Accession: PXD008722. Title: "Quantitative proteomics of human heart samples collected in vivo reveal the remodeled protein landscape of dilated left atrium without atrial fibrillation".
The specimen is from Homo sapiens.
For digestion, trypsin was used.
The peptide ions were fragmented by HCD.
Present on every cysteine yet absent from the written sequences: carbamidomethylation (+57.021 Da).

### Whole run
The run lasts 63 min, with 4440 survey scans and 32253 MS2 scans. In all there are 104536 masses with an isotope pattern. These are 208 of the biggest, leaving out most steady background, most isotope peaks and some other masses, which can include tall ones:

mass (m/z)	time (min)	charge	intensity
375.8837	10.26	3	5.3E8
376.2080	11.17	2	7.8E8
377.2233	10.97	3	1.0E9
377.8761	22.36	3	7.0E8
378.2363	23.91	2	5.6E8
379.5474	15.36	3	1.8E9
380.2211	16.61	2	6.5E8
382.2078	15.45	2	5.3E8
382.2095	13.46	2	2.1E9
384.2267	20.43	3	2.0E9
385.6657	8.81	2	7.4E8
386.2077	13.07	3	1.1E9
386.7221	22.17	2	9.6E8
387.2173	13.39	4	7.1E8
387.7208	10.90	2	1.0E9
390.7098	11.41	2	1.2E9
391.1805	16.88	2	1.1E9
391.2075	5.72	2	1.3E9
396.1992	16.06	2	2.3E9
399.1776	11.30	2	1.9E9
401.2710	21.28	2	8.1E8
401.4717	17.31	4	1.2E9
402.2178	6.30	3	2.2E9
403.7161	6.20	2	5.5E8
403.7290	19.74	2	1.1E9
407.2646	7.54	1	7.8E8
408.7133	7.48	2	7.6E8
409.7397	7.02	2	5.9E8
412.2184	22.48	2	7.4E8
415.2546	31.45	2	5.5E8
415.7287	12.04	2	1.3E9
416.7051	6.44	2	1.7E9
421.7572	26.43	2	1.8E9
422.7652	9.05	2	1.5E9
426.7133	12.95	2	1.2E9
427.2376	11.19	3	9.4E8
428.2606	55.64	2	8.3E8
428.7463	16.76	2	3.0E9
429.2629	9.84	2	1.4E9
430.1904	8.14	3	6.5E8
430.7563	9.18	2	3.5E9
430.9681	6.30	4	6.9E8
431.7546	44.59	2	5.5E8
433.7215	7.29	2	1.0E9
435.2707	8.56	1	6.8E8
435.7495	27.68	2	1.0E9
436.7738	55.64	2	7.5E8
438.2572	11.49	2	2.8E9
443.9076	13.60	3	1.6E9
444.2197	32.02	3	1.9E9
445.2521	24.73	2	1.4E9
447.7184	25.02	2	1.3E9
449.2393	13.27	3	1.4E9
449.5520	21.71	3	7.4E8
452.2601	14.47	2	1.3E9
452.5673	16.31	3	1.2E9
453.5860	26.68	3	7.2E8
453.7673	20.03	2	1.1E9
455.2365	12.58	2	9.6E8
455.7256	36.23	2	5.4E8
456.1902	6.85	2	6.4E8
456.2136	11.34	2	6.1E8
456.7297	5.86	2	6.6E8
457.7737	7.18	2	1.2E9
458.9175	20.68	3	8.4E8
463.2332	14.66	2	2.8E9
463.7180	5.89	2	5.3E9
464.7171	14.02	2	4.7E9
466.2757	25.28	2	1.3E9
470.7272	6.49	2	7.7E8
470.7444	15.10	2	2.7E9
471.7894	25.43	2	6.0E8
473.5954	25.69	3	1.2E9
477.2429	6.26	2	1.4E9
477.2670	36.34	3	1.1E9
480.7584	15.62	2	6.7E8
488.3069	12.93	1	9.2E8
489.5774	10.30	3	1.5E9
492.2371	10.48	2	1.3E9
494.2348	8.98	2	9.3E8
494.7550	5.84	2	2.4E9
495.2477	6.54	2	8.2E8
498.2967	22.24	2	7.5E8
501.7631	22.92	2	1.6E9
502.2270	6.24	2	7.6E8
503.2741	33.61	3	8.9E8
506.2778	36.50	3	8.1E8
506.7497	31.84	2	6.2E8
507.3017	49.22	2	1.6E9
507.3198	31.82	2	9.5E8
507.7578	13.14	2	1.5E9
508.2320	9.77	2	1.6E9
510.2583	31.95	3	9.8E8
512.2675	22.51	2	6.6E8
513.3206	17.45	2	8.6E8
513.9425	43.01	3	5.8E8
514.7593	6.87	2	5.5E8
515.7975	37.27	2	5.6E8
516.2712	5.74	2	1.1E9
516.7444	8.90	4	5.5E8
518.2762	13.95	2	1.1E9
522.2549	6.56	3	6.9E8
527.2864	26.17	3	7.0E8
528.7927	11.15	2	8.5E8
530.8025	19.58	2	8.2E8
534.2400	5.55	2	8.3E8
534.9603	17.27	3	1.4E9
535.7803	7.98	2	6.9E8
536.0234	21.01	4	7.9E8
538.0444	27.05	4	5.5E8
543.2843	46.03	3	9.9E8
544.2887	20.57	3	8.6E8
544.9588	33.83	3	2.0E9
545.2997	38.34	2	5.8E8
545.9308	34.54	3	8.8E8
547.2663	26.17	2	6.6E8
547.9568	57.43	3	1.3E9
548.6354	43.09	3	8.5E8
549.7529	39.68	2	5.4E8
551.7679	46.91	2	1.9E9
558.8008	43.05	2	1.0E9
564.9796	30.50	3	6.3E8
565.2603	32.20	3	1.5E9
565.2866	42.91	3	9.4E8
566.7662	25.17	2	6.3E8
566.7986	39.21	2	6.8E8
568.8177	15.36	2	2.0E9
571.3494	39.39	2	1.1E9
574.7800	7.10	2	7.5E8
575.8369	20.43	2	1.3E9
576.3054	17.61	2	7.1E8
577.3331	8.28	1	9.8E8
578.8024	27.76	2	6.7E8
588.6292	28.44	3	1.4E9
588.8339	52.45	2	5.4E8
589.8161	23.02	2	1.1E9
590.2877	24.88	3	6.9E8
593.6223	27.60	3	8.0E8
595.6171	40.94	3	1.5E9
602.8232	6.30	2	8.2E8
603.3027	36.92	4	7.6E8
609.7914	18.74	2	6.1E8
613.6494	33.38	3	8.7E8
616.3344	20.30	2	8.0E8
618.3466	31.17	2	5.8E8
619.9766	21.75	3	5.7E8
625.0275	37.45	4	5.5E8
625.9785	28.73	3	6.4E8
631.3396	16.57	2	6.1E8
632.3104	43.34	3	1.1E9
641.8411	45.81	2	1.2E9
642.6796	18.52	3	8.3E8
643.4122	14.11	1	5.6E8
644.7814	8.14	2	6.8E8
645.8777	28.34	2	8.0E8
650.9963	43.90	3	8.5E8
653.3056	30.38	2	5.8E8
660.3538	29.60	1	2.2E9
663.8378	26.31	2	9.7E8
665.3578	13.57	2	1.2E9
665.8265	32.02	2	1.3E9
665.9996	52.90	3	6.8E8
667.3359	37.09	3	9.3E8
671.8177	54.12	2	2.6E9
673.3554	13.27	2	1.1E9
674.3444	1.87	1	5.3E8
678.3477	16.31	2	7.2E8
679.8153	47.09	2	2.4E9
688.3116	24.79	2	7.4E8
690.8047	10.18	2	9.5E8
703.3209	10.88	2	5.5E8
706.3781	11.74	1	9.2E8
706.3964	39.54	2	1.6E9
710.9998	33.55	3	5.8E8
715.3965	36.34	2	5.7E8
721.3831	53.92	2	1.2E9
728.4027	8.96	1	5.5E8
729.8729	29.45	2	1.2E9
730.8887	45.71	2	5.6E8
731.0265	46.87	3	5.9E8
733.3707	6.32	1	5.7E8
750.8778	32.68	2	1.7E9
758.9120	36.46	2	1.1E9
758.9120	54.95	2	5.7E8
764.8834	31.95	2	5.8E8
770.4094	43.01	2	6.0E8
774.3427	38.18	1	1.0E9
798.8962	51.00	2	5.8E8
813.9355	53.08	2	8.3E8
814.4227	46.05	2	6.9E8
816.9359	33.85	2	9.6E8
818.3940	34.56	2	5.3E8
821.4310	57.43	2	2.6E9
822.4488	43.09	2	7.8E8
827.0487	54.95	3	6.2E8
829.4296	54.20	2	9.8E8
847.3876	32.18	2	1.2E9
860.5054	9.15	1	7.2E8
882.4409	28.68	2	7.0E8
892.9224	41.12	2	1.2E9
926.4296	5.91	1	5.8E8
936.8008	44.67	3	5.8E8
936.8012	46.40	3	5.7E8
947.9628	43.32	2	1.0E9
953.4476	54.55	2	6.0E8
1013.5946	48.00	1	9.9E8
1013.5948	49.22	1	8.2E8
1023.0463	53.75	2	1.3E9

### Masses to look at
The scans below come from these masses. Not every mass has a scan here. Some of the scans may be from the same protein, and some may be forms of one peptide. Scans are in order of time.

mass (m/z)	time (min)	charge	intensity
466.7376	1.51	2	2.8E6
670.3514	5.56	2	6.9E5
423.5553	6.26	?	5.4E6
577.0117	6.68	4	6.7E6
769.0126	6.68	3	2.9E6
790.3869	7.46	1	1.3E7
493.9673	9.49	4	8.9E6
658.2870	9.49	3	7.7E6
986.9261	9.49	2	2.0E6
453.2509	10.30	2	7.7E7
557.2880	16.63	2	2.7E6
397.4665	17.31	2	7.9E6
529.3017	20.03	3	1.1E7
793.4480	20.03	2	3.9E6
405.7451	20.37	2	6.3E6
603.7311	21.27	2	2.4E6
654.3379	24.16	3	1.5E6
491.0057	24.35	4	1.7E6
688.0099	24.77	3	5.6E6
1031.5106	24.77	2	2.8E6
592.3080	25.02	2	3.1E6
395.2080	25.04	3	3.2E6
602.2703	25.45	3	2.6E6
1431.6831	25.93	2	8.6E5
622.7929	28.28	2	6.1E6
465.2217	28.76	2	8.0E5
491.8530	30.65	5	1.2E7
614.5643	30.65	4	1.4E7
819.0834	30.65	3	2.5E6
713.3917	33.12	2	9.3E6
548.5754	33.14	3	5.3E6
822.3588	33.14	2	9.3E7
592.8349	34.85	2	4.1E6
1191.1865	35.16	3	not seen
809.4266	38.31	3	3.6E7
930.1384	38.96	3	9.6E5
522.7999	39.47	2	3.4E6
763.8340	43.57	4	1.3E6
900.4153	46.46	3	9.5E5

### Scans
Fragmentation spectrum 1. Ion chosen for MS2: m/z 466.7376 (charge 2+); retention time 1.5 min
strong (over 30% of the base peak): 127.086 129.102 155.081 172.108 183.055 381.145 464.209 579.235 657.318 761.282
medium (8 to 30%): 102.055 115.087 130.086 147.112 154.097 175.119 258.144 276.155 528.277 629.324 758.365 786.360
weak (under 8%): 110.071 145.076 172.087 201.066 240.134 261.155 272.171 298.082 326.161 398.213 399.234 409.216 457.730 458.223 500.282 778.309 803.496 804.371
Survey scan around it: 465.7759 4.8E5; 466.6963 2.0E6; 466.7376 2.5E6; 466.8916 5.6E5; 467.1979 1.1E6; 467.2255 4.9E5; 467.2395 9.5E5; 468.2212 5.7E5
Peptide call: RLEEEEK (70%); LREEEEK (30%)
More than one peptide fits the precursor and some of the fragments.
Source protein: Microtubule-actin cross-linking factor 1, isoforms 1/2/3/4/5 (MACF1, Q9UPN3) (or a close relative), if the peptide is right
Peak identities for the leading candidate:
* 102.06 = immonium E
* 129.10 = y_1-H2O
* 130.09 = y_1-NH3
* 147.11 = y_1
* 258.14 = y_2-H2O
* 276.16 = y_2
* 399.23 = b_3
* 457.73 = p-H2O²⁺
* 458.22 = p-NH3²⁺
* 500.28 = a_4
* 528.28 = b_4
* 629.32 = a_5
* 657.32 = b_5
* 758.37 = a_6
* 786.36 = b_6

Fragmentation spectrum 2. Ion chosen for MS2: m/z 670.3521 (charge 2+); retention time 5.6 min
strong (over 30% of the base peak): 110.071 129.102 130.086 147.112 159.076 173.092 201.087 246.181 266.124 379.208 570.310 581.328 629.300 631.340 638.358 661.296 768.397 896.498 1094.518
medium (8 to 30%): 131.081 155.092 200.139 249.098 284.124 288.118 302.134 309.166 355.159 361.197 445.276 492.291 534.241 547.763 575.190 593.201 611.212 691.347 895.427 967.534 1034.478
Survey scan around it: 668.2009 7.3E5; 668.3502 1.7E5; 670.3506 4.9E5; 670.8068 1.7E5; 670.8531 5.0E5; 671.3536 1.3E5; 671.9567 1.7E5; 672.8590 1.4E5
Peptide call: AETAAKHGEAQVK (99%)
Source protein: Phosphoglycerate mutase 1 (PGAM1, P18669) (or a close relative)
Peak identities:
* 110.07 = immonium H
* 129.10 = y_1-H2O
* 130.09 = y_1-NH3
* 147.11 = y_1
* 173.09 = a_2
* 200.14 = internal-AK
* 201.09 = b_2
* 246.18 = y_2
* 284.12 = b_3-H2O
* 302.13 = b_3
* 355.16 = b_4-H2O
* 445.28 = y_4
* 547.76 = b_11²⁺
* 570.31 = y_11²⁺
* 631.34 = y_6
* 691.35 = b_7-H2O
* 768.40 = y_7
* 895.43 = b_9
* 896.50 = y_8
* 967.53 = y_9
* 1094.52 = b_11

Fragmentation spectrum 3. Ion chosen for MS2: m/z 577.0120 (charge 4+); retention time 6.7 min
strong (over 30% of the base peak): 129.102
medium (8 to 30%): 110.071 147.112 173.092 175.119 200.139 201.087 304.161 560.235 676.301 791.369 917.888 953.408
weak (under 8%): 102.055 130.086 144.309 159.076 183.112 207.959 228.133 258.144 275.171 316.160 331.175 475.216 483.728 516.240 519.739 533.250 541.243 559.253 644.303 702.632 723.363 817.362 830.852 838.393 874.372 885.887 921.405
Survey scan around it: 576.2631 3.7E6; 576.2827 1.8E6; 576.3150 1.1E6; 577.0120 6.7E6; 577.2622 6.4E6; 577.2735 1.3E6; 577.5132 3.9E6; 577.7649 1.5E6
Peptide call: AKAEASSGDHPTDTEM[Oxidation]KEEQK (99%)
Source protein: Peptidyl-prolyl cis-trans isomerase FKBP4 (FKBP4, Q02790)
Peak identities:
* 102.06 = immonium E
* 110.07 = immonium H
* 129.10 = y_1-H2O
* 130.09 = y_1-NH3
* 147.11 = y_1
* 183.11 = b_2-NH3
* 200.14 = b_2
* 258.14 = y_2-NH3
* 275.17 = y_2
* 331.18 = y_5²⁺
* 519.74 = y_8²⁺
* 533.25 = y_4
* 559.25 = y_20⁴⁺
* 644.30 = y_11-CH4SO²⁺
* 676.30 = y_11²⁺
* 702.63 = y_19³⁺
* 791.37 = y_6-NH3
* 817.36 = b_9
* 830.85 = y_14²⁺
* 874.37 = y_15²⁺
* 885.89 = y_16-CH4SO²⁺
* 917.89 = y_16²⁺
* 921.41 = y_17-CH4SO²⁺
* 953.41 = y_17²⁺

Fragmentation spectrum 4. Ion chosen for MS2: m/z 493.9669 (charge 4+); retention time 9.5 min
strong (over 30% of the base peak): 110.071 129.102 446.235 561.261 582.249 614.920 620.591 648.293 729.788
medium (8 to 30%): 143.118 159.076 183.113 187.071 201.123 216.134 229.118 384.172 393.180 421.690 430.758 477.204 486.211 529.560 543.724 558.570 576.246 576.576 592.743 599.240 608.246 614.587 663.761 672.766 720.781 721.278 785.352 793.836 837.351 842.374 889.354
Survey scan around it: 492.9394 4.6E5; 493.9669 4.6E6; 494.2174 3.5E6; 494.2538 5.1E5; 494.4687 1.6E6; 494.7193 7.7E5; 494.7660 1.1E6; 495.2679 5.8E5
Peptide call: IDASKNEEDEGHSN[Deamidated]SSPR (99%)
Source protein: Heterogeneous nuclear ribonucleoprotein D0 (HNRNPD, Q14103)
Peak identities:
* 110.07 = immonium H
* 159.08 = internal-AS
* 187.07 = internal-DA
* 201.12 = a_2
* 216.13 = internal-SK
* 229.12 = b_2
* 384.17 = y_7-H2O²⁺
* 393.18 = y_7²⁺
* 421.69 = y_8²⁺
* 446.24 = y_4
* 477.20 = y_9-H2O²⁺
* 486.21 = y_9²⁺
* 529.56 = y_14³⁺
* 543.72 = y_10²⁺
* 558.57 = y_15³⁺
* 561.26 = y_5
* 582.25 = y_16³⁺
* 599.24 = y_11-H2O²⁺
* 608.25 = y_11²⁺
* 620.59 = y_17³⁺
* 648.29 = y_6
* 663.76 = y_12-H2O²⁺
* 672.77 = y_12²⁺
* 720.78 = y_13-H2O²⁺
* 721.28 = y_13-NH3²⁺
* 729.79 = y_13²⁺
* 785.35 = y_7
* 793.84 = y_14²⁺
* 837.35 = y_15²⁺
* 842.37 = y_8

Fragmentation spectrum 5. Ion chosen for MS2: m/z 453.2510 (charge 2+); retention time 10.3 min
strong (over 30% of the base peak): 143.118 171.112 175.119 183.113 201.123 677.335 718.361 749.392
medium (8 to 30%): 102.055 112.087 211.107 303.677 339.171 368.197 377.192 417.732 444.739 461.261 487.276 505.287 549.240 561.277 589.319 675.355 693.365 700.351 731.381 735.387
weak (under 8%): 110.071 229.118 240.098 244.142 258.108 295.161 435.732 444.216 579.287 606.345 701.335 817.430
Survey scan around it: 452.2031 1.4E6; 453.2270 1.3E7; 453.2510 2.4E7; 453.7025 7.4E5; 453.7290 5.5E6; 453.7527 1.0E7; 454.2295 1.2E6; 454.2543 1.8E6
Peptide call: AVEQFRR (99%)
Source protein: Glycogen debranching enzyme (AGL, P35573)
Peak identities:
* 102.06 = immonium E
* 112.09 = immonium R-NH3
* 143.12 = a_2
* 171.11 = b_2
* 175.12 = y_1
* 201.12 = internal-VE-CO
* 211.11 = internal-VE-H2O
* 229.12 = internal-VE
* 240.10 = internal-EQ-H2O
* 258.11 = internal-EQ
* 295.16 = y_4-NH3²⁺
* 303.68 = y_4²⁺
* 368.20 = y_5²⁺
* 417.73 = y_6²⁺
* 444.74 = p-NH3²⁺
* 461.26 = y_3-NH3
* 561.28 = internal-EQFR
* 589.32 = y_4-NH3
* 606.35 = y_4
* 718.36 = y_5-NH3
* 731.38 = b_6
* 735.39 = y_5
* 817.43 = y_6-NH3

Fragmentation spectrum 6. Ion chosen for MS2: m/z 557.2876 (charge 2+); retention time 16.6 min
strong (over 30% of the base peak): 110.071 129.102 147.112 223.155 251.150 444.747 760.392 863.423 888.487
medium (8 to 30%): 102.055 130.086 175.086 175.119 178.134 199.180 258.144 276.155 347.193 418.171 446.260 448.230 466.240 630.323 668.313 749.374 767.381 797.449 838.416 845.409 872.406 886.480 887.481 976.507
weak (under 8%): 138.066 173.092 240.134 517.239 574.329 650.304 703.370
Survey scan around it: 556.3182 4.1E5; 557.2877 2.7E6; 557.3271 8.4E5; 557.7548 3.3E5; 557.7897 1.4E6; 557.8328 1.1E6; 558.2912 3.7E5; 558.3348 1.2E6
Peptide call: HINTW[Oxidation]VAEK (90%)
Source protein: Serpin B6 (SERPINB6, P35237)
Peak identities:
* 102.06 = immonium E
* 110.07 = immonium H
* 129.10 = y_1-H2O
* 130.09 = y_1-NH3
* 147.11 = y_1
* 223.16 = a_2
* 251.15 = b_2
* 258.14 = y_2-H2O
* 276.16 = y_2
* 347.19 = y_3
* 418.17 = internal-NTW[Oxidation]
* 446.26 = y_4
* 448.23 = b_4-H2O
* 466.24 = b_4
* 517.24 = internal-NTW[Oxidation]V
* 630.32 = y_5-H2O
* 650.30 = b_5-H2O
* 668.31 = b_5
* 749.37 = y_6
* 767.38 = b_6
* 838.42 = b_7
* 845.41 = y_7-H2O
* 863.42 = y_7
* 976.51 = y_8

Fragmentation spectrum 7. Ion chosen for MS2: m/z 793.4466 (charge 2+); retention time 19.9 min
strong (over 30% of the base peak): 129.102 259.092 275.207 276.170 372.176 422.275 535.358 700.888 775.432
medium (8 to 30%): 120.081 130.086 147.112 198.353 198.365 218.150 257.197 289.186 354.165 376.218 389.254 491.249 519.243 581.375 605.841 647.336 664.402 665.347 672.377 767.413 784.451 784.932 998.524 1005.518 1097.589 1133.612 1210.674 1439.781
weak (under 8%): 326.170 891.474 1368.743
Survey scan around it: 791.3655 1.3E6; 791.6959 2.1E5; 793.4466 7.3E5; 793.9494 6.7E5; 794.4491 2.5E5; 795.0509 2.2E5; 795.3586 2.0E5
Peptide call: GKGPLKNTSDVISAAK (99%)
Source protein: Catenin alpha-1 (CTNNA1, P35221)
Peak identities:
* 129.10 = y_1-H2O
* 130.09 = y_1-NH3
* 147.11 = y_1
* 218.15 = y_2
* 289.19 = y_3
* 376.22 = y_4
* 491.25 = b_10-NH3²⁺
* 581.38 = b_6
* 605.84 = b_12²⁺
* 672.38 = y_13²⁺
* 700.89 = y_14²⁺
* 784.93 = p-NH3²⁺
* 891.47 = y_9
* 998.52 = b_10
* 1005.52 = y_10
* 1097.59 = b_11
* 1133.61 = y_11
* 1210.67 = b_12
* 1368.74 = b_14
* 1439.78 = b_15

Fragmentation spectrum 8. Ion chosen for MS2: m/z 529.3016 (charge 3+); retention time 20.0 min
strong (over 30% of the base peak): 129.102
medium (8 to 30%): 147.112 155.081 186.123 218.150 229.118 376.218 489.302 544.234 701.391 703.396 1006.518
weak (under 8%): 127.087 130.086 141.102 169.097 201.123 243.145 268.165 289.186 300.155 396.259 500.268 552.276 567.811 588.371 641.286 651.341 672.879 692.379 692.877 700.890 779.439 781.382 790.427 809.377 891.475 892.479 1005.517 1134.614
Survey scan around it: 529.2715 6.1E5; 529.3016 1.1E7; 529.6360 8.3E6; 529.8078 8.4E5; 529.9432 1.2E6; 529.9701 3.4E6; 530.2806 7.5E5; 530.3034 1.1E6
The same neutral mass as scan 7, in a different charge state and at about the same time. Recurring here: scan 7's y_1, y_2, y_3, y_4, y_9, y_10 and y_14²⁺.
Peptide call: GKGPLKNTSDVISAAK (99%)
Source protein: Catenin alpha-1 (CTNNA1, P35221)
Peak identities:
* 129.10 = y_1-H2O
* 130.09 = y_1-NH3
* 147.11 = y_1
* 169.10 = b_2-NH3
* 186.12 = b_2
* 201.12 = y_2-NH3
* 218.15 = y_2
* 243.15 = b_3
* 268.17 = internal-GPL
* 289.19 = y_3
* 376.22 = y_4
* 396.26 = internal-KGPL
* 489.30 = y_5
* 588.37 = y_6
* 692.38 = y_14-NH3²⁺
* 692.88 = y_14-NH3²⁺ M+1
* 700.89 = y_14²⁺
* 703.40 = y_7
* 779.44 = b_8-NH3
* 790.43 = y_8
* 891.48 = y_9
* 1005.52 = y_10
* 1006.52 = y_10 M+1

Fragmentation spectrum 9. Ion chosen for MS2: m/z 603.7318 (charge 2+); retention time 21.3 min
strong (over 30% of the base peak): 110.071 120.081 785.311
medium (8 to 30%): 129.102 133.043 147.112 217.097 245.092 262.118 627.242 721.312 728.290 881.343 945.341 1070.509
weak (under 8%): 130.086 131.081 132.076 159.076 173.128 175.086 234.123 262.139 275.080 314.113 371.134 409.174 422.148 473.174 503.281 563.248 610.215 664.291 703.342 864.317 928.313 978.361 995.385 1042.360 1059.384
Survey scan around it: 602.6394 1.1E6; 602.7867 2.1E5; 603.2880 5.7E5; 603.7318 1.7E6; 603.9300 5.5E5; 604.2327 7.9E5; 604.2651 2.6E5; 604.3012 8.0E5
Peptide call: FNCGTW[Dioxidation]M[Oxidation]DK (90%)
Source protein: Glycogen debranching enzyme (AGL, P35573)
Peak identities:
* 120.08 = immonium F
* 129.10 = y_1-H2O
* 130.09 = y_1-NH3
* 131.08 = internal-GT-CO
* 133.04 = immonium C(cam)
* 147.11 = y_1
* 159.08 = internal-GT
* 234.12 = a_2
* 245.09 = b_2-NH3
* 262.12 = b_2
* 262.14 = y_2
* 275.08 = internal-NC
* 409.17 = y_3
* 422.15 = b_3
* 473.17 = y_7²⁺
* 563.25 = y_4-CH4SO
* 610.22 = y_4-NH3
* 627.24 = y_4
* 664.29 = y_5-CH4SO
* 721.31 = y_6-CH4SO
* 728.29 = y_5
* 785.31 = y_6
* 881.34 = y_7-CH4SO
* 995.39 = y_8-CH4SO
* 1059.38 = y_8

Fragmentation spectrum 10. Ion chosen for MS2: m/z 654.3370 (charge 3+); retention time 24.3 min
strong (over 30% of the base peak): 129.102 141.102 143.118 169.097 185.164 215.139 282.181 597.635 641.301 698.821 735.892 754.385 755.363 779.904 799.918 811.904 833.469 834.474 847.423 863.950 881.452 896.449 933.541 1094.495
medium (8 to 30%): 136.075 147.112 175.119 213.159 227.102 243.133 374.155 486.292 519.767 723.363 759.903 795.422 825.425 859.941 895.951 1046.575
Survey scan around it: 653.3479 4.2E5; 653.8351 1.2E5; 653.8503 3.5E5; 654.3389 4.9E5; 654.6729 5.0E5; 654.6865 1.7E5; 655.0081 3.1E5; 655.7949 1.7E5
Peptide call: GIPALIENDHHM[Oxidation]NSIRK (40%)
Source protein: Glycogen debranching enzyme (AGL, P35573), if the peptide is right
Peak identities:
* 129.10 = y_1-H2O
* 143.12 = a_2
* 147.11 = y_1
* 282.18 = internal-IPA
* 519.77 = y_8²⁺
* 597.64 = y_15³⁺
* 698.82 = y_11²⁺
* 723.36 = y_12-CH4SO²⁺
* 755.36 = y_12²⁺
* 779.90 = y_13-CH4SO²⁺
* 811.90 = y_13²⁺
* 847.42 = y_14²⁺
* 863.95 = y_15-CH4SO²⁺
* 895.95 = y_15²⁺
* 896.45 = y_15²⁺ M+1

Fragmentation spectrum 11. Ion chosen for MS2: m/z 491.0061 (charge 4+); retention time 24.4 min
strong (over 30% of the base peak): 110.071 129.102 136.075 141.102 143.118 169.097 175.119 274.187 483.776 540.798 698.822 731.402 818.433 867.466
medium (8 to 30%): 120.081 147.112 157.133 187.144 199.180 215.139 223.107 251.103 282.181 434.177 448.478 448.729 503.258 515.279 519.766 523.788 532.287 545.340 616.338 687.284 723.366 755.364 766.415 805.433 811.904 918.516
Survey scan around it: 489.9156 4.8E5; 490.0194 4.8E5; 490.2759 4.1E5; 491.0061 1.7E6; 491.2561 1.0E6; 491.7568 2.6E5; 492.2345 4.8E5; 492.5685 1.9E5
Peptide call: GIPALIENDHHM[Oxidation]NSIRK (90%)
Source protein: Glycogen debranching enzyme (AGL, P35573)
Peak identities:
* 110.07 = immonium H
* 129.10 = y_1-H2O
* 143.12 = a_2
* 147.11 = y_1
* 448.48 = y_15⁴⁺
* 448.73 = y_15⁴⁺ M+1
* 519.77 = y_8²⁺
* 698.82 = y_11²⁺
* 723.37 = y_12-CH4SO²⁺
* 755.36 = y_12²⁺
* 811.90 = y_13²⁺

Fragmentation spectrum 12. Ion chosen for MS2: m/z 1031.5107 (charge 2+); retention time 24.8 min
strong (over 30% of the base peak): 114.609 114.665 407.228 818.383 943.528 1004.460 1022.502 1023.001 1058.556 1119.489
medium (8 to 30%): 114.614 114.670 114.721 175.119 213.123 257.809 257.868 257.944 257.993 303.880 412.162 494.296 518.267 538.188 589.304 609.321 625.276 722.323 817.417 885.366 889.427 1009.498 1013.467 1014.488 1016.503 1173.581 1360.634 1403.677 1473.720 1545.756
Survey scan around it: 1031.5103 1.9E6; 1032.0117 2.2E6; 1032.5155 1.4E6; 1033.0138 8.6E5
Peptide call: SRTSVQTEDDQLIAGQSAR (90%)
Source protein: Catenin alpha-1 (CTNNA1, P35221) (or a close relative)
Peak identities:
* 175.12 = y_1
* 518.27 = y_5
* 589.30 = y_6
* 889.43 = b_8
* 943.53 = y_9
* 1004.46 = b_9
* 1022.50 = p-H2O²⁺
* 1023.00 = p-NH3²⁺
* 1058.56 = y_10
* 1119.49 = b_10
* 1173.58 = y_11
* 1360.63 = b_12
* 1403.68 = y_13
* 1473.72 = b_13

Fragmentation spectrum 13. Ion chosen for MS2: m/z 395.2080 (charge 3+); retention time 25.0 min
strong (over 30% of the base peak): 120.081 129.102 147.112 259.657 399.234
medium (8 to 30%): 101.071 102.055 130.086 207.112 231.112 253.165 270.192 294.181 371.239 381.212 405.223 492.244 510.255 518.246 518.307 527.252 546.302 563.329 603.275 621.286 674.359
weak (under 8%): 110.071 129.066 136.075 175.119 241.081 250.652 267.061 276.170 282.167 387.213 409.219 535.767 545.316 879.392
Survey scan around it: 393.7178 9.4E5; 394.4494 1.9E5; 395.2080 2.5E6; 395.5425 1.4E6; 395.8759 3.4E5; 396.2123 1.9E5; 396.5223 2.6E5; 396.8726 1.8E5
Peptide call: LREFQESFK (99%)
Source protein: Microtubule-actin cross-linking factor 1, isoforms 1/2/3/4/5 (MACF1, Q9UPN3)
Peak identities:
* 101.07 = immonium Q
* 102.06 = immonium E
* 120.08 = immonium F
* 129.10 = y_1-H2O
* 130.09 = y_1-NH3
* 147.11 = y_1
* 253.17 = b_2-NH3
* 270.19 = b_2
* 276.17 = y_2-H2O
* 294.18 = y_2
* 371.24 = a_3
* 381.21 = y_3
* 399.23 = b_3
* 492.24 = y_4-H2O
* 510.26 = y_4
* 518.31 = a_4
* 527.25 = y_8-NH3²⁺
* 535.77 = y_8²⁺
* 546.30 = b_4
* 621.29 = y_5-NH3
* 674.36 = b_5

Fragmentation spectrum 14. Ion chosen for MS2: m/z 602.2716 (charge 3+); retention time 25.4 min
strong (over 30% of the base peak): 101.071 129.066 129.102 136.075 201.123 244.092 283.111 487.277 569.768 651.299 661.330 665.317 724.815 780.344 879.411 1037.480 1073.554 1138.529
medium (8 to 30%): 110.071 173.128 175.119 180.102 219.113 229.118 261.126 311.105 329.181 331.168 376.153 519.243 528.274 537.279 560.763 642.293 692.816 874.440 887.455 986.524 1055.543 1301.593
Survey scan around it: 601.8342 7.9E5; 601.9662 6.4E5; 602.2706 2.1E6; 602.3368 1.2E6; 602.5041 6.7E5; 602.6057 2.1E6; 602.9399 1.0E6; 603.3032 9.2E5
Peptide call: GADIM[Oxidation]YTGTVDCW[Oxidation]RK (75%)
Source protein: ADP/ATP translocase 1 (SLC25A4, P12235) (or a close relative), if the peptide is right
Peak identities:
* 101.07 = a_2
* 129.07 = b_2
* 129.10 = y_1-H2O
* 136.08 = immonium Y
* 173.13 = internal-TV-CO
* 201.12 = internal-TV
* 229.12 = internal-DI
* 244.09 = b_3
* 261.13 = internal-IM[Oxidation]
* 283.11 = internal-M[Oxidation]Y-CO
* 311.11 = internal-M[Oxidation]Y
* 376.15 = internal-DIM[Oxidation]
* 487.28 = y_3-H2O
* 519.24 = y_8²⁺
* 560.76 = y_9-H2O²⁺
* 569.77 = y_9²⁺
* 642.29 = y_10-H2O²⁺
* 651.30 = y_10²⁺
* 665.32 = y_4
* 692.82 = y_11-CH4SO²⁺
* 724.82 = y_11²⁺
* 780.34 = y_5
* 879.41 = y_6
* 1037.48 = y_8
* 1138.53 = y_9
* 1301.59 = y_10

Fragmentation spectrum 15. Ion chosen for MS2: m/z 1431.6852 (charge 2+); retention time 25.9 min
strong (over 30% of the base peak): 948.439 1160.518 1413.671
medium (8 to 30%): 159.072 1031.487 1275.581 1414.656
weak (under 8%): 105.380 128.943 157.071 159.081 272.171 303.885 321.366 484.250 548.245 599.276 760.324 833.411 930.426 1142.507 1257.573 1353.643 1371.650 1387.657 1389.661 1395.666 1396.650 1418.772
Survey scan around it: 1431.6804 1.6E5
Peptide call: unassigned

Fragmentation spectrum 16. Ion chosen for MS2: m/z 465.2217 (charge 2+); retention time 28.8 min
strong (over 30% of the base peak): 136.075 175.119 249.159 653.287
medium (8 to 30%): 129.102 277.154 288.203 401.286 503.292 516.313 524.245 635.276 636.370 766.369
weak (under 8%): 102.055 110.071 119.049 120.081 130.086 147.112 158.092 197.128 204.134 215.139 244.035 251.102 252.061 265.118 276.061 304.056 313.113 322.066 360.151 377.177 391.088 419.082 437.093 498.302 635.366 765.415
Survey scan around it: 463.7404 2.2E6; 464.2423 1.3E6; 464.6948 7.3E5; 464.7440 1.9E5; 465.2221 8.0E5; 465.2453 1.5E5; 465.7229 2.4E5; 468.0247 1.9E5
Peptide call: YLEFSDR (99%)
Source protein: Microtubule-actin cross-linking factor 1, isoforms 1/2/3/4/5 (MACF1, Q9UPN3)
Peak identities:
* 102.06 = immonium E
* 120.08 = immonium F
* 136.08 = immonium Y
* 158.09 = y_1-NH3
* 175.12 = y_1
* 249.16 = a_2
* 277.15 = b_2
* 360.15 = y_3-NH3
* 377.18 = y_3
* 524.25 = y_4
* 635.28 = y_5-H2O
* 653.29 = y_5
* 766.37 = y_6

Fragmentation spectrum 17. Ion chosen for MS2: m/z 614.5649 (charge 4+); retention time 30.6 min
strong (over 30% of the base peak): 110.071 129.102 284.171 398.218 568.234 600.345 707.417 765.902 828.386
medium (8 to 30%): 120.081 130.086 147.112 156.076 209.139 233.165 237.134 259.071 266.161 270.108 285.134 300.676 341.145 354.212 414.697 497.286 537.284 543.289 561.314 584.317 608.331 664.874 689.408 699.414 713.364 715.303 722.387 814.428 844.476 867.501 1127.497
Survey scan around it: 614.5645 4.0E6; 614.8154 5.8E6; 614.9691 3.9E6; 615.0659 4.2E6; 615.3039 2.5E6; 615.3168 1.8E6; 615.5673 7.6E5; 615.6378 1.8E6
Peptide call: LFHVSEDPSDLNEKHPNLVHK (99%)
Source protein: Glycogen debranching enzyme (AGL, P35573)
Peak identities:
* 110.07 = immonium H
* 120.08 = immonium F
* 129.10 = y_1-H2O
* 130.09 = y_1-NH3
* 147.11 = y_1
* 209.14 = internal-HV-CO
* 233.17 = a_2
* 237.13 = internal-HV
* 266.16 = y_2-H2O
* 284.17 = y_2
* 285.13 = internal-FH
* 354.21 = y_6²⁺
* 398.22 = b_3
* 414.70 = b_7²⁺
* 497.29 = b_4
* 543.29 = y_14³⁺
* 561.31 = internal-PNLVH
* 584.32 = b_5
* 608.33 = y_10²⁺
* 664.87 = y_11²⁺
* 707.42 = y_6
* 713.36 = b_6
* 722.39 = y_12²⁺
* 765.90 = y_13²⁺
* 814.43 = y_14²⁺
* 828.39 = b_7
* 844.48 = y_7
* 1127.50 = b_10

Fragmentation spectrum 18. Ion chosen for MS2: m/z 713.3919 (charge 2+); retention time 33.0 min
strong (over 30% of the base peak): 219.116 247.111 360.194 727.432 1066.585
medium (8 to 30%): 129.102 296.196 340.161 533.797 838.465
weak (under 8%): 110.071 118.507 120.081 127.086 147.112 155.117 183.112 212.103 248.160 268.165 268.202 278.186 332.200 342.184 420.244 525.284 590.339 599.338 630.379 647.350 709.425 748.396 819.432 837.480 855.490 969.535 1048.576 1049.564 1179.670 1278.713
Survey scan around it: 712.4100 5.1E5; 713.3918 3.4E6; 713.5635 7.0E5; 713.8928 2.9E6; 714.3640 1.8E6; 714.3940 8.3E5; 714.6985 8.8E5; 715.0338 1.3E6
Peptide call: M[Oxidation]VIPNQPPLTATK (99%)
Source protein: Lipoma-preferred partner (LPP, Q93052)
Peak identities:
* 129.10 = y_1-H2O
* 147.11 = y_1
* 183.11 = b_2-CH4SO
* 212.10 = internal-PN
* 219.12 = a_2
* 247.11 = b_2
* 248.16 = y_2
* 296.20 = b_3-CH4SO
* 332.20 = a_3
* 340.16 = internal-PNQ
* 342.18 = b_3-H2O
* 360.19 = b_3
* 420.24 = y_4
* 525.28 = y_10-NH3²⁺
* 533.80 = y_10²⁺
* 590.34 = y_11²⁺
* 630.38 = y_6
* 647.35 = internal-PNQPPL
* 709.43 = y_7-H2O
* 727.43 = y_7
* 837.48 = y_8-H2O
* 838.47 = y_8-NH3
* 855.49 = y_8
* 969.54 = y_9
* 1048.58 = y_10-H2O
* 1049.56 = y_10-NH3
* 1066.59 = y_10
* 1179.67 = y_11

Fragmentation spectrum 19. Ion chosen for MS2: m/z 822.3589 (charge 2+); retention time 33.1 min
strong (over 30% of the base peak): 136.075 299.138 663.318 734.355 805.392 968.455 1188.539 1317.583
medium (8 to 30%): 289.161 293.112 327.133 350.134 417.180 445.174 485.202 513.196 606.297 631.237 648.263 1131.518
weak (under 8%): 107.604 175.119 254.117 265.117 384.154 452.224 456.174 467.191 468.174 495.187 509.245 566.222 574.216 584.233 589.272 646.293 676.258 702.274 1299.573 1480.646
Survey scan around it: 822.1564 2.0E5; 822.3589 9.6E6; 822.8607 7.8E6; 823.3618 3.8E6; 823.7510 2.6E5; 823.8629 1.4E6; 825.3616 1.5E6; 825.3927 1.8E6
Peptide call: YYEGYYAAGPGYGGR (99%)
Source protein: Lipoma-preferred partner (LPP, Q93052)
Peak identities:
* 136.08 = immonium Y
* 175.12 = y_1
* 265.12 = internal-YE-CO
* 289.16 = y_3
* 293.11 = internal-YE
* 299.14 = a_2
* 327.13 = b_2
* 350.13 = internal-YEG
* 384.15 = internal-GYY
* 452.22 = y_4
* 456.17 = b_3
* 485.20 = a_4
* 495.19 = b_4-H2O
* 509.25 = y_5
* 513.20 = b_4
* 589.27 = y_6-NH3
* 606.30 = y_6
* 646.29 = y_7-NH3
* 648.26 = a_5
* 663.32 = y_7
* 676.26 = b_5
* 734.36 = y_8
* 805.39 = y_9
* 968.46 = y_10
* 1131.52 = y_11
* 1188.54 = y_12
* 1299.57 = y_13-H2O
* 1317.58 = y_13
* 1480.65 = y_14

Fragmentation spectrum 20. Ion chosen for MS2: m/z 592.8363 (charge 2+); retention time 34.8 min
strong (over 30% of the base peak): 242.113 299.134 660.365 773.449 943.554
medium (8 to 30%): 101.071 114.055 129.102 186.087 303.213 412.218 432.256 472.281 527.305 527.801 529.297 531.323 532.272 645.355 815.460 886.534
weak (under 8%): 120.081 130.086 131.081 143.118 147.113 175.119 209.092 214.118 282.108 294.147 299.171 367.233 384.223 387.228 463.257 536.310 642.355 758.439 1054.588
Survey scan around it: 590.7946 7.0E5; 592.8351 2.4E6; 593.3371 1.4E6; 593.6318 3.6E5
Peptide call: [Acetyl]-AQGLIEVERK (99%)
Source protein: Thiamine-triphosphatase (THTPA, Q9BU02)
Peak identities:
* 101.07 = immonium Q
* 114.06 = b_1
* 129.10 = y_1-H2O
* 130.09 = y_1-NH3
* 147.11 = y_1
* 186.09 = internal-QG
* 214.12 = a_2
* 242.11 = b_2
* 282.11 = b_3-NH3
* 299.13 = b_3
* 299.17 = internal-QGL
* 303.21 = y_2
* 384.22 = a_4
* 387.23 = y_6²⁺
* 412.22 = b_4
* 432.26 = y_3
* 472.28 = y_8²⁺
* 527.31 = y_9-H2O²⁺
* 527.80 = y_9-NH3²⁺
* 531.32 = y_4
* 536.31 = y_9²⁺
* 642.36 = y_5-H2O
* 660.37 = y_5
* 773.45 = y_6
* 886.53 = y_7
* 943.55 = y_8
* 1054.59 = y_9-NH3

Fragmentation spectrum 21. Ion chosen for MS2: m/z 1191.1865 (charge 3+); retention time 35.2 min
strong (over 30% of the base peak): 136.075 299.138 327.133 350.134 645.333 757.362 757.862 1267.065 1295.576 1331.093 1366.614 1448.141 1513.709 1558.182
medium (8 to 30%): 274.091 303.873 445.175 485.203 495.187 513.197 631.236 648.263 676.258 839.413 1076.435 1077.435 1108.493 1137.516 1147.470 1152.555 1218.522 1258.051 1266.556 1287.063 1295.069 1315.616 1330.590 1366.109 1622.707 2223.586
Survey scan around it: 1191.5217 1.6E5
Peptide call: YYEGYYAAGPGYGGRN[Deamidated]DSDPTYGQQGHPNTWK selected as M+1 (90%)
Source protein: Lipoma-preferred partner (LPP, Q93052)
Peak identities:
* 136.08 = immonium Y
* 299.14 = a_2
* 327.13 = b_2
* 350.13 = internal-YEG
* 485.20 = a_4
* 495.19 = b_4-H2O
* 513.20 = b_4
* 645.33 = y_5
* 648.26 = a_5
* 676.26 = b_5
* 757.36 = y_13²⁺
* 757.86 = y_13²⁺ M+1
* 839.41 = y_7
* 1108.49 = y_20²⁺
* 1152.56 = y_10
* 1218.52 = y_22²⁺
* 1258.05 = y_23-H2O²⁺
* 1267.07 = y_23²⁺
* 1287.06 = y_24-NH3²⁺
* 1295.58 = y_24²⁺
* 1315.62 = y_11
* 1331.09 = y_25²⁺
* 1366.61 = y_26²⁺
* 1448.14 = y_27²⁺
* 1513.71 = y_13
* 1558.18 = y_29²⁺
* 1622.71 = y_30²⁺

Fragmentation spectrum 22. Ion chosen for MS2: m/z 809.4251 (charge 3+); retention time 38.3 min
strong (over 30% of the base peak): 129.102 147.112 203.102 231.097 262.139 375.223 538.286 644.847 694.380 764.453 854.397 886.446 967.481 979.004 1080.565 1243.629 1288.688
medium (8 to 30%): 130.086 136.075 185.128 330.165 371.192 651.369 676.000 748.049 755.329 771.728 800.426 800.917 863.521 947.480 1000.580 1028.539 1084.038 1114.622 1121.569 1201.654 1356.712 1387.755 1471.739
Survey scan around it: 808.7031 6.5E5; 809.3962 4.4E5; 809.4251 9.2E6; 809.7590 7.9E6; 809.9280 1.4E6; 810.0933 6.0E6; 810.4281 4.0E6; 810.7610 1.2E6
Peptide call: LAADVGKGAAQREFHGLGDCIIK (90%)
Source protein: ADP/ATP translocase 1 (SLC25A4, P12235)
Peak identities:
* 129.10 = y_1-H2O
* 130.09 = y_1-NH3
* 147.11 = y_1
* 185.13 = b_2
* 371.19 = b_4
* 694.38 = b_8-H2O
* 748.05 = y_21³⁺
* 771.73 = y_22³⁺
* 800.43 = y_7-H2O
* 886.45 = y_16²⁺
* 947.48 = b_19²⁺
* 979.00 = y_18²⁺
* 1028.54 = y_19²⁺
* 1084.04 = b_21²⁺
* 1121.57 = y_21²⁺
Further peaks fit a co-eluting peptide: TEVSSNHVLIYLDK, charge 2, m/z 809.43; its peaks: b_2 231.10, y_2 262.14, b_3 330.17, y_3 375.22, y_4 538.29, y_5 651.37, b_7 755.33, y_6 764.45, b_8 854.40, y_7 863.52, b_9 967.48, y_8 1000.58, b_10 1080.57, y_9 1114.62, y_10 1201.65, b_11 1243.63, y_11 1288.69, b_12 1356.71, y_12 1387.76, b_13 1471.74

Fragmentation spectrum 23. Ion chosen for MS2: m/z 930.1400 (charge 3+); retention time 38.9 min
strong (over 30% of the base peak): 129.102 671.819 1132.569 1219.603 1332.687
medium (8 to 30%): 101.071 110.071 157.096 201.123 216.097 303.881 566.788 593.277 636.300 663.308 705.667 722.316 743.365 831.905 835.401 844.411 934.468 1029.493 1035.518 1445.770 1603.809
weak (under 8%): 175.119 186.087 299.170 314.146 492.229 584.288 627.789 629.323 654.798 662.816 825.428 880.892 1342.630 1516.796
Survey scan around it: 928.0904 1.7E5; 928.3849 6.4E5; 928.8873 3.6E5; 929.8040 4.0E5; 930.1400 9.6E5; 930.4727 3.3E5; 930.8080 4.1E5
Peptide call: GVSQKENTGQQNAIISPTVLETSEEK selected as M+1 (99%)
Source protein: Microtubule-actin cross-linking factor 1, isoforms 1/2/3/4/5 (MACF1, Q9UPN3)
Peak identities:
* 101.07 = immonium Q
* 129.10 = a_2
* 157.10 = b_2
* 186.09 = internal-GQ
* 201.12 = internal-IS
* 216.10 = internal-SQ
* 299.17 = internal-NAI
* 314.15 = internal-GQQ
* 492.23 = y_4
* 566.79 = y_10²⁺
* 593.28 = y_5
* 627.79 = b_12-NH3²⁺
* 629.32 = b_6
* 636.30 = b_12²⁺
* 662.82 = b_13-H2O²⁺
* 663.31 = b_13-NH3²⁺
* 671.82 = b_13²⁺
* 722.32 = y_6
* 743.37 = b_7
* 835.40 = y_7
* 844.41 = b_8
* 934.47 = y_8
* 1029.49 = b_10
* 1035.52 = y_9
* 1132.57 = y_10
* 1219.60 = y_11
* 1332.69 = y_12
* 1342.63 = b_13
* 1445.77 = y_13
* 1516.80 = y_14

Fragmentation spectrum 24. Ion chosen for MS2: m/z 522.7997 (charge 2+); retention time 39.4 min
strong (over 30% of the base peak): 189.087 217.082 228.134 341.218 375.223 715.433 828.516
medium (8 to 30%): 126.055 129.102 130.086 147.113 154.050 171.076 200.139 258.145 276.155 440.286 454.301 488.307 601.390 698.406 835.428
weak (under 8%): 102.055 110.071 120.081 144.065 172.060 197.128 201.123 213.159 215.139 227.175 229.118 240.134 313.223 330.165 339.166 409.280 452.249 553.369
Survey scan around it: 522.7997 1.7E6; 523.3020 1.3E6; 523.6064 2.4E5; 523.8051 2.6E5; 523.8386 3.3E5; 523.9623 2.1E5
Peptide call: SELNLLVEK (99%)
Source protein: Microtubule-actin cross-linking factor 1, isoforms 1/2/3/4/5 (MACF1, Q9UPN3)
Peak identities:
* 102.06 = immonium E
* 129.10 = y_1-H2O
* 130.09 = y_1-NH3
* 147.11 = y_1
* 189.09 = a_2
* 200.14 = internal-LN-CO
* 201.12 = internal-VE-CO
* 213.16 = internal-LV
* 217.08 = b_2
* 227.18 = internal-LL
* 228.13 = internal-LN
* 229.12 = internal-VE
* 258.15 = y_2-H2O
* 276.16 = y_2
* 330.17 = b_3
* 341.22 = internal-LNL
* 375.22 = y_3
* 440.29 = internal-NLLV
* 454.30 = internal-LNLL
* 488.31 = y_4
* 601.39 = y_5
* 698.41 = y_6-NH3
* 715.43 = y_6
* 828.52 = y_7

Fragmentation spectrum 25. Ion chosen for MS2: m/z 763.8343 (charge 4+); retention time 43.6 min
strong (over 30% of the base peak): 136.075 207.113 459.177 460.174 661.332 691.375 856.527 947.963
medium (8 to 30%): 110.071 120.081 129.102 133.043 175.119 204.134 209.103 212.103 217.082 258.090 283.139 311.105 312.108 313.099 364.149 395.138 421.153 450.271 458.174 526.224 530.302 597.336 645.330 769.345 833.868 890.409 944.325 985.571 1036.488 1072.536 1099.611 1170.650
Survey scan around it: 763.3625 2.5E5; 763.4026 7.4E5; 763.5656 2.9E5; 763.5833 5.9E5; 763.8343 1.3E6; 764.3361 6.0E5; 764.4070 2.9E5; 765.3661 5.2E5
Peptide call: AYCEPCYINTLEQCNVCSKPIM[Oxidation]ER selected as M+1 (85%)
Source protein: Lipoma-preferred partner (LPP, Q93052)
Peak identities:
* 133.04 = immonium C(cam)
* 136.08 = immonium Y
* 175.12 = y_1
* 207.11 = a_2
* 395.14 = b_3
* 421.15 = internal-PCY
* 597.34 = y_5-CH4SO
* 661.33 = y_5
* 769.35 = y_12²⁺
* 833.87 = y_13²⁺
* 890.41 = y_14²⁺
* 944.33 = b_7
* 1036.49 = y_8

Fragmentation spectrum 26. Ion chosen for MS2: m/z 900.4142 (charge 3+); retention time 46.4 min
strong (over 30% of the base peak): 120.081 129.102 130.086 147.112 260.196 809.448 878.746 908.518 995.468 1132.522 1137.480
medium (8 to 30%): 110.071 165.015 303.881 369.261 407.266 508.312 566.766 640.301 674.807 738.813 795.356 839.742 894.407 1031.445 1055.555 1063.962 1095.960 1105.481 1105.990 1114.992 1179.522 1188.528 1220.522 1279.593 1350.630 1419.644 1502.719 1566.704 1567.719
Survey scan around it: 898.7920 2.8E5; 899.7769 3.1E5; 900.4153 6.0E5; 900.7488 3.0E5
Peptide call: none found

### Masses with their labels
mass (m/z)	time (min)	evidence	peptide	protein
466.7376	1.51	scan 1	RLEEEEK (uncertain)	MACF1 (or a close relative), if the peptide is right
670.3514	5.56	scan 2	AETAAKHGEAQVK	PGAM1 (or a close relative)
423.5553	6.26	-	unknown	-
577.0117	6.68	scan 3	AKAEASSGDHPTDTEM[Oxidation]KEEQK	FKBP4
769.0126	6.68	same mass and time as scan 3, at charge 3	AKAEASSGDHPTDTEM[Oxidation]KEEQK	FKBP4
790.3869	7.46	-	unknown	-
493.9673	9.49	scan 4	IDASKNEEDEGHSN[Deamidated]SSPR	HNRNPD
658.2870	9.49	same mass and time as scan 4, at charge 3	IDASKNEEDEGHSN[Deamidated]SSPR	HNRNPD
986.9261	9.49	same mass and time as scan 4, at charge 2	IDASKNEEDEGHSN[Deamidated]SSPR	HNRNPD
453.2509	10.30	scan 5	AVEQFRR	AGL
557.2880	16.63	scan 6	HINTW[Oxidation]VAEK	SERPINB6
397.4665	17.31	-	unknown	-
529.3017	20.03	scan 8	GKGPLKNTSDVISAAK	CTNNA1
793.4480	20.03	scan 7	GKGPLKNTSDVISAAK	CTNNA1
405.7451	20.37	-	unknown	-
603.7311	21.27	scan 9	FNCGTW[Dioxidation]M[Oxidation]DK	AGL
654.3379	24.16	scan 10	GIPALIENDHHM[Oxidation]NSIRK (only a guess)	AGL, if the peptide is right
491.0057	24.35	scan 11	GIPALIENDHHM[Oxidation]NSIRK	AGL
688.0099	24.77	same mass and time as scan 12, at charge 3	SRTSVQTEDDQLIAGQSAR	CTNNA1 (or a close relative)
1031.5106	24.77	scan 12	SRTSVQTEDDQLIAGQSAR	CTNNA1 (or a close relative)
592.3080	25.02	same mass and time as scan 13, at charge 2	LREFQESFK	MACF1
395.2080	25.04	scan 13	LREFQESFK	MACF1
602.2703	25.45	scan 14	GADIM[Oxidation]YTGTVDCW[Oxidation]RK (uncertain)	SLC25A4 (or a close relative), if the peptide is right
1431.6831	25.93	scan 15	unknown	-
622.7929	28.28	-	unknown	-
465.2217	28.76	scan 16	YLEFSDR	MACF1
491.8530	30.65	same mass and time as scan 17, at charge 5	LFHVSEDPSDLNEKHPNLVHK	AGL
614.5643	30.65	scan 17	LFHVSEDPSDLNEKHPNLVHK	AGL
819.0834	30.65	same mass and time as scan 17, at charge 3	LFHVSEDPSDLNEKHPNLVHK	AGL
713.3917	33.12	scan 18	M[Oxidation]VIPNQPPLTATK	LPP
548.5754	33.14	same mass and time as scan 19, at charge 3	YYEGYYAAGPGYGGR	LPP
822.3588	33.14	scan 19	YYEGYYAAGPGYGGR	LPP
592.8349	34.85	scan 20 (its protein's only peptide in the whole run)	[Acetyl]-AQGLIEVERK	THTPA (rests on one peptide)
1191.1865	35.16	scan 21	YYEGYYAAGPGYGGRN[Deamidated]DSDPTYGQQGHPNTWK selected as M+1	LPP
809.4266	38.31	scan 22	LAADVGKGAAQREFHGLGDCIIK	SLC25A4
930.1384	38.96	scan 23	GVSQKENTGQQNAIISPTVLETSEEK selected as M+1	MACF1
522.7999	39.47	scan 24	SELNLLVEK	MACF1
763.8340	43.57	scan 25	AYCEPCYINTLEQCNVCSKPIM[Oxidation]ER selected as M+1	LPP
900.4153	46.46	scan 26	unknown	-

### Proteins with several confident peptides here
- Scans 5, 9, 11 and 17: 4 peptides of Glycogen debranching enzyme (AGL, P35573). These scans cover residues 270-286, 309-315, 1254-1262 and 1338-1358 of its 1532 residues. Scan 10 may belong here too.
- Scans 7, 8 and 12: 2 peptides of Catenin alpha-1 (CTNNA1, P35221). These scans cover residues 652-670 and 732-747 of its 906 residues. 1 of the peptides could also come from a close relative.
- Scans 13, 16, 23 and 24: 4 peptides of Microtubule-actin cross-linking factor 1, isoforms 1/2/3/4/5 (MACF1, Q9UPN3). These scans cover residues 1133-1141, 3206-3212, 3283-3308 and 5017-5025 of its 7388 residues. Scan 1 may belong here too.
- Scans 18, 19, 21 and 25: 4 peptides of Lipoma-preferred partner (LPP, Q93052). These scans cover residues 164-176, 296-327 and 463-486 of its 612 residues.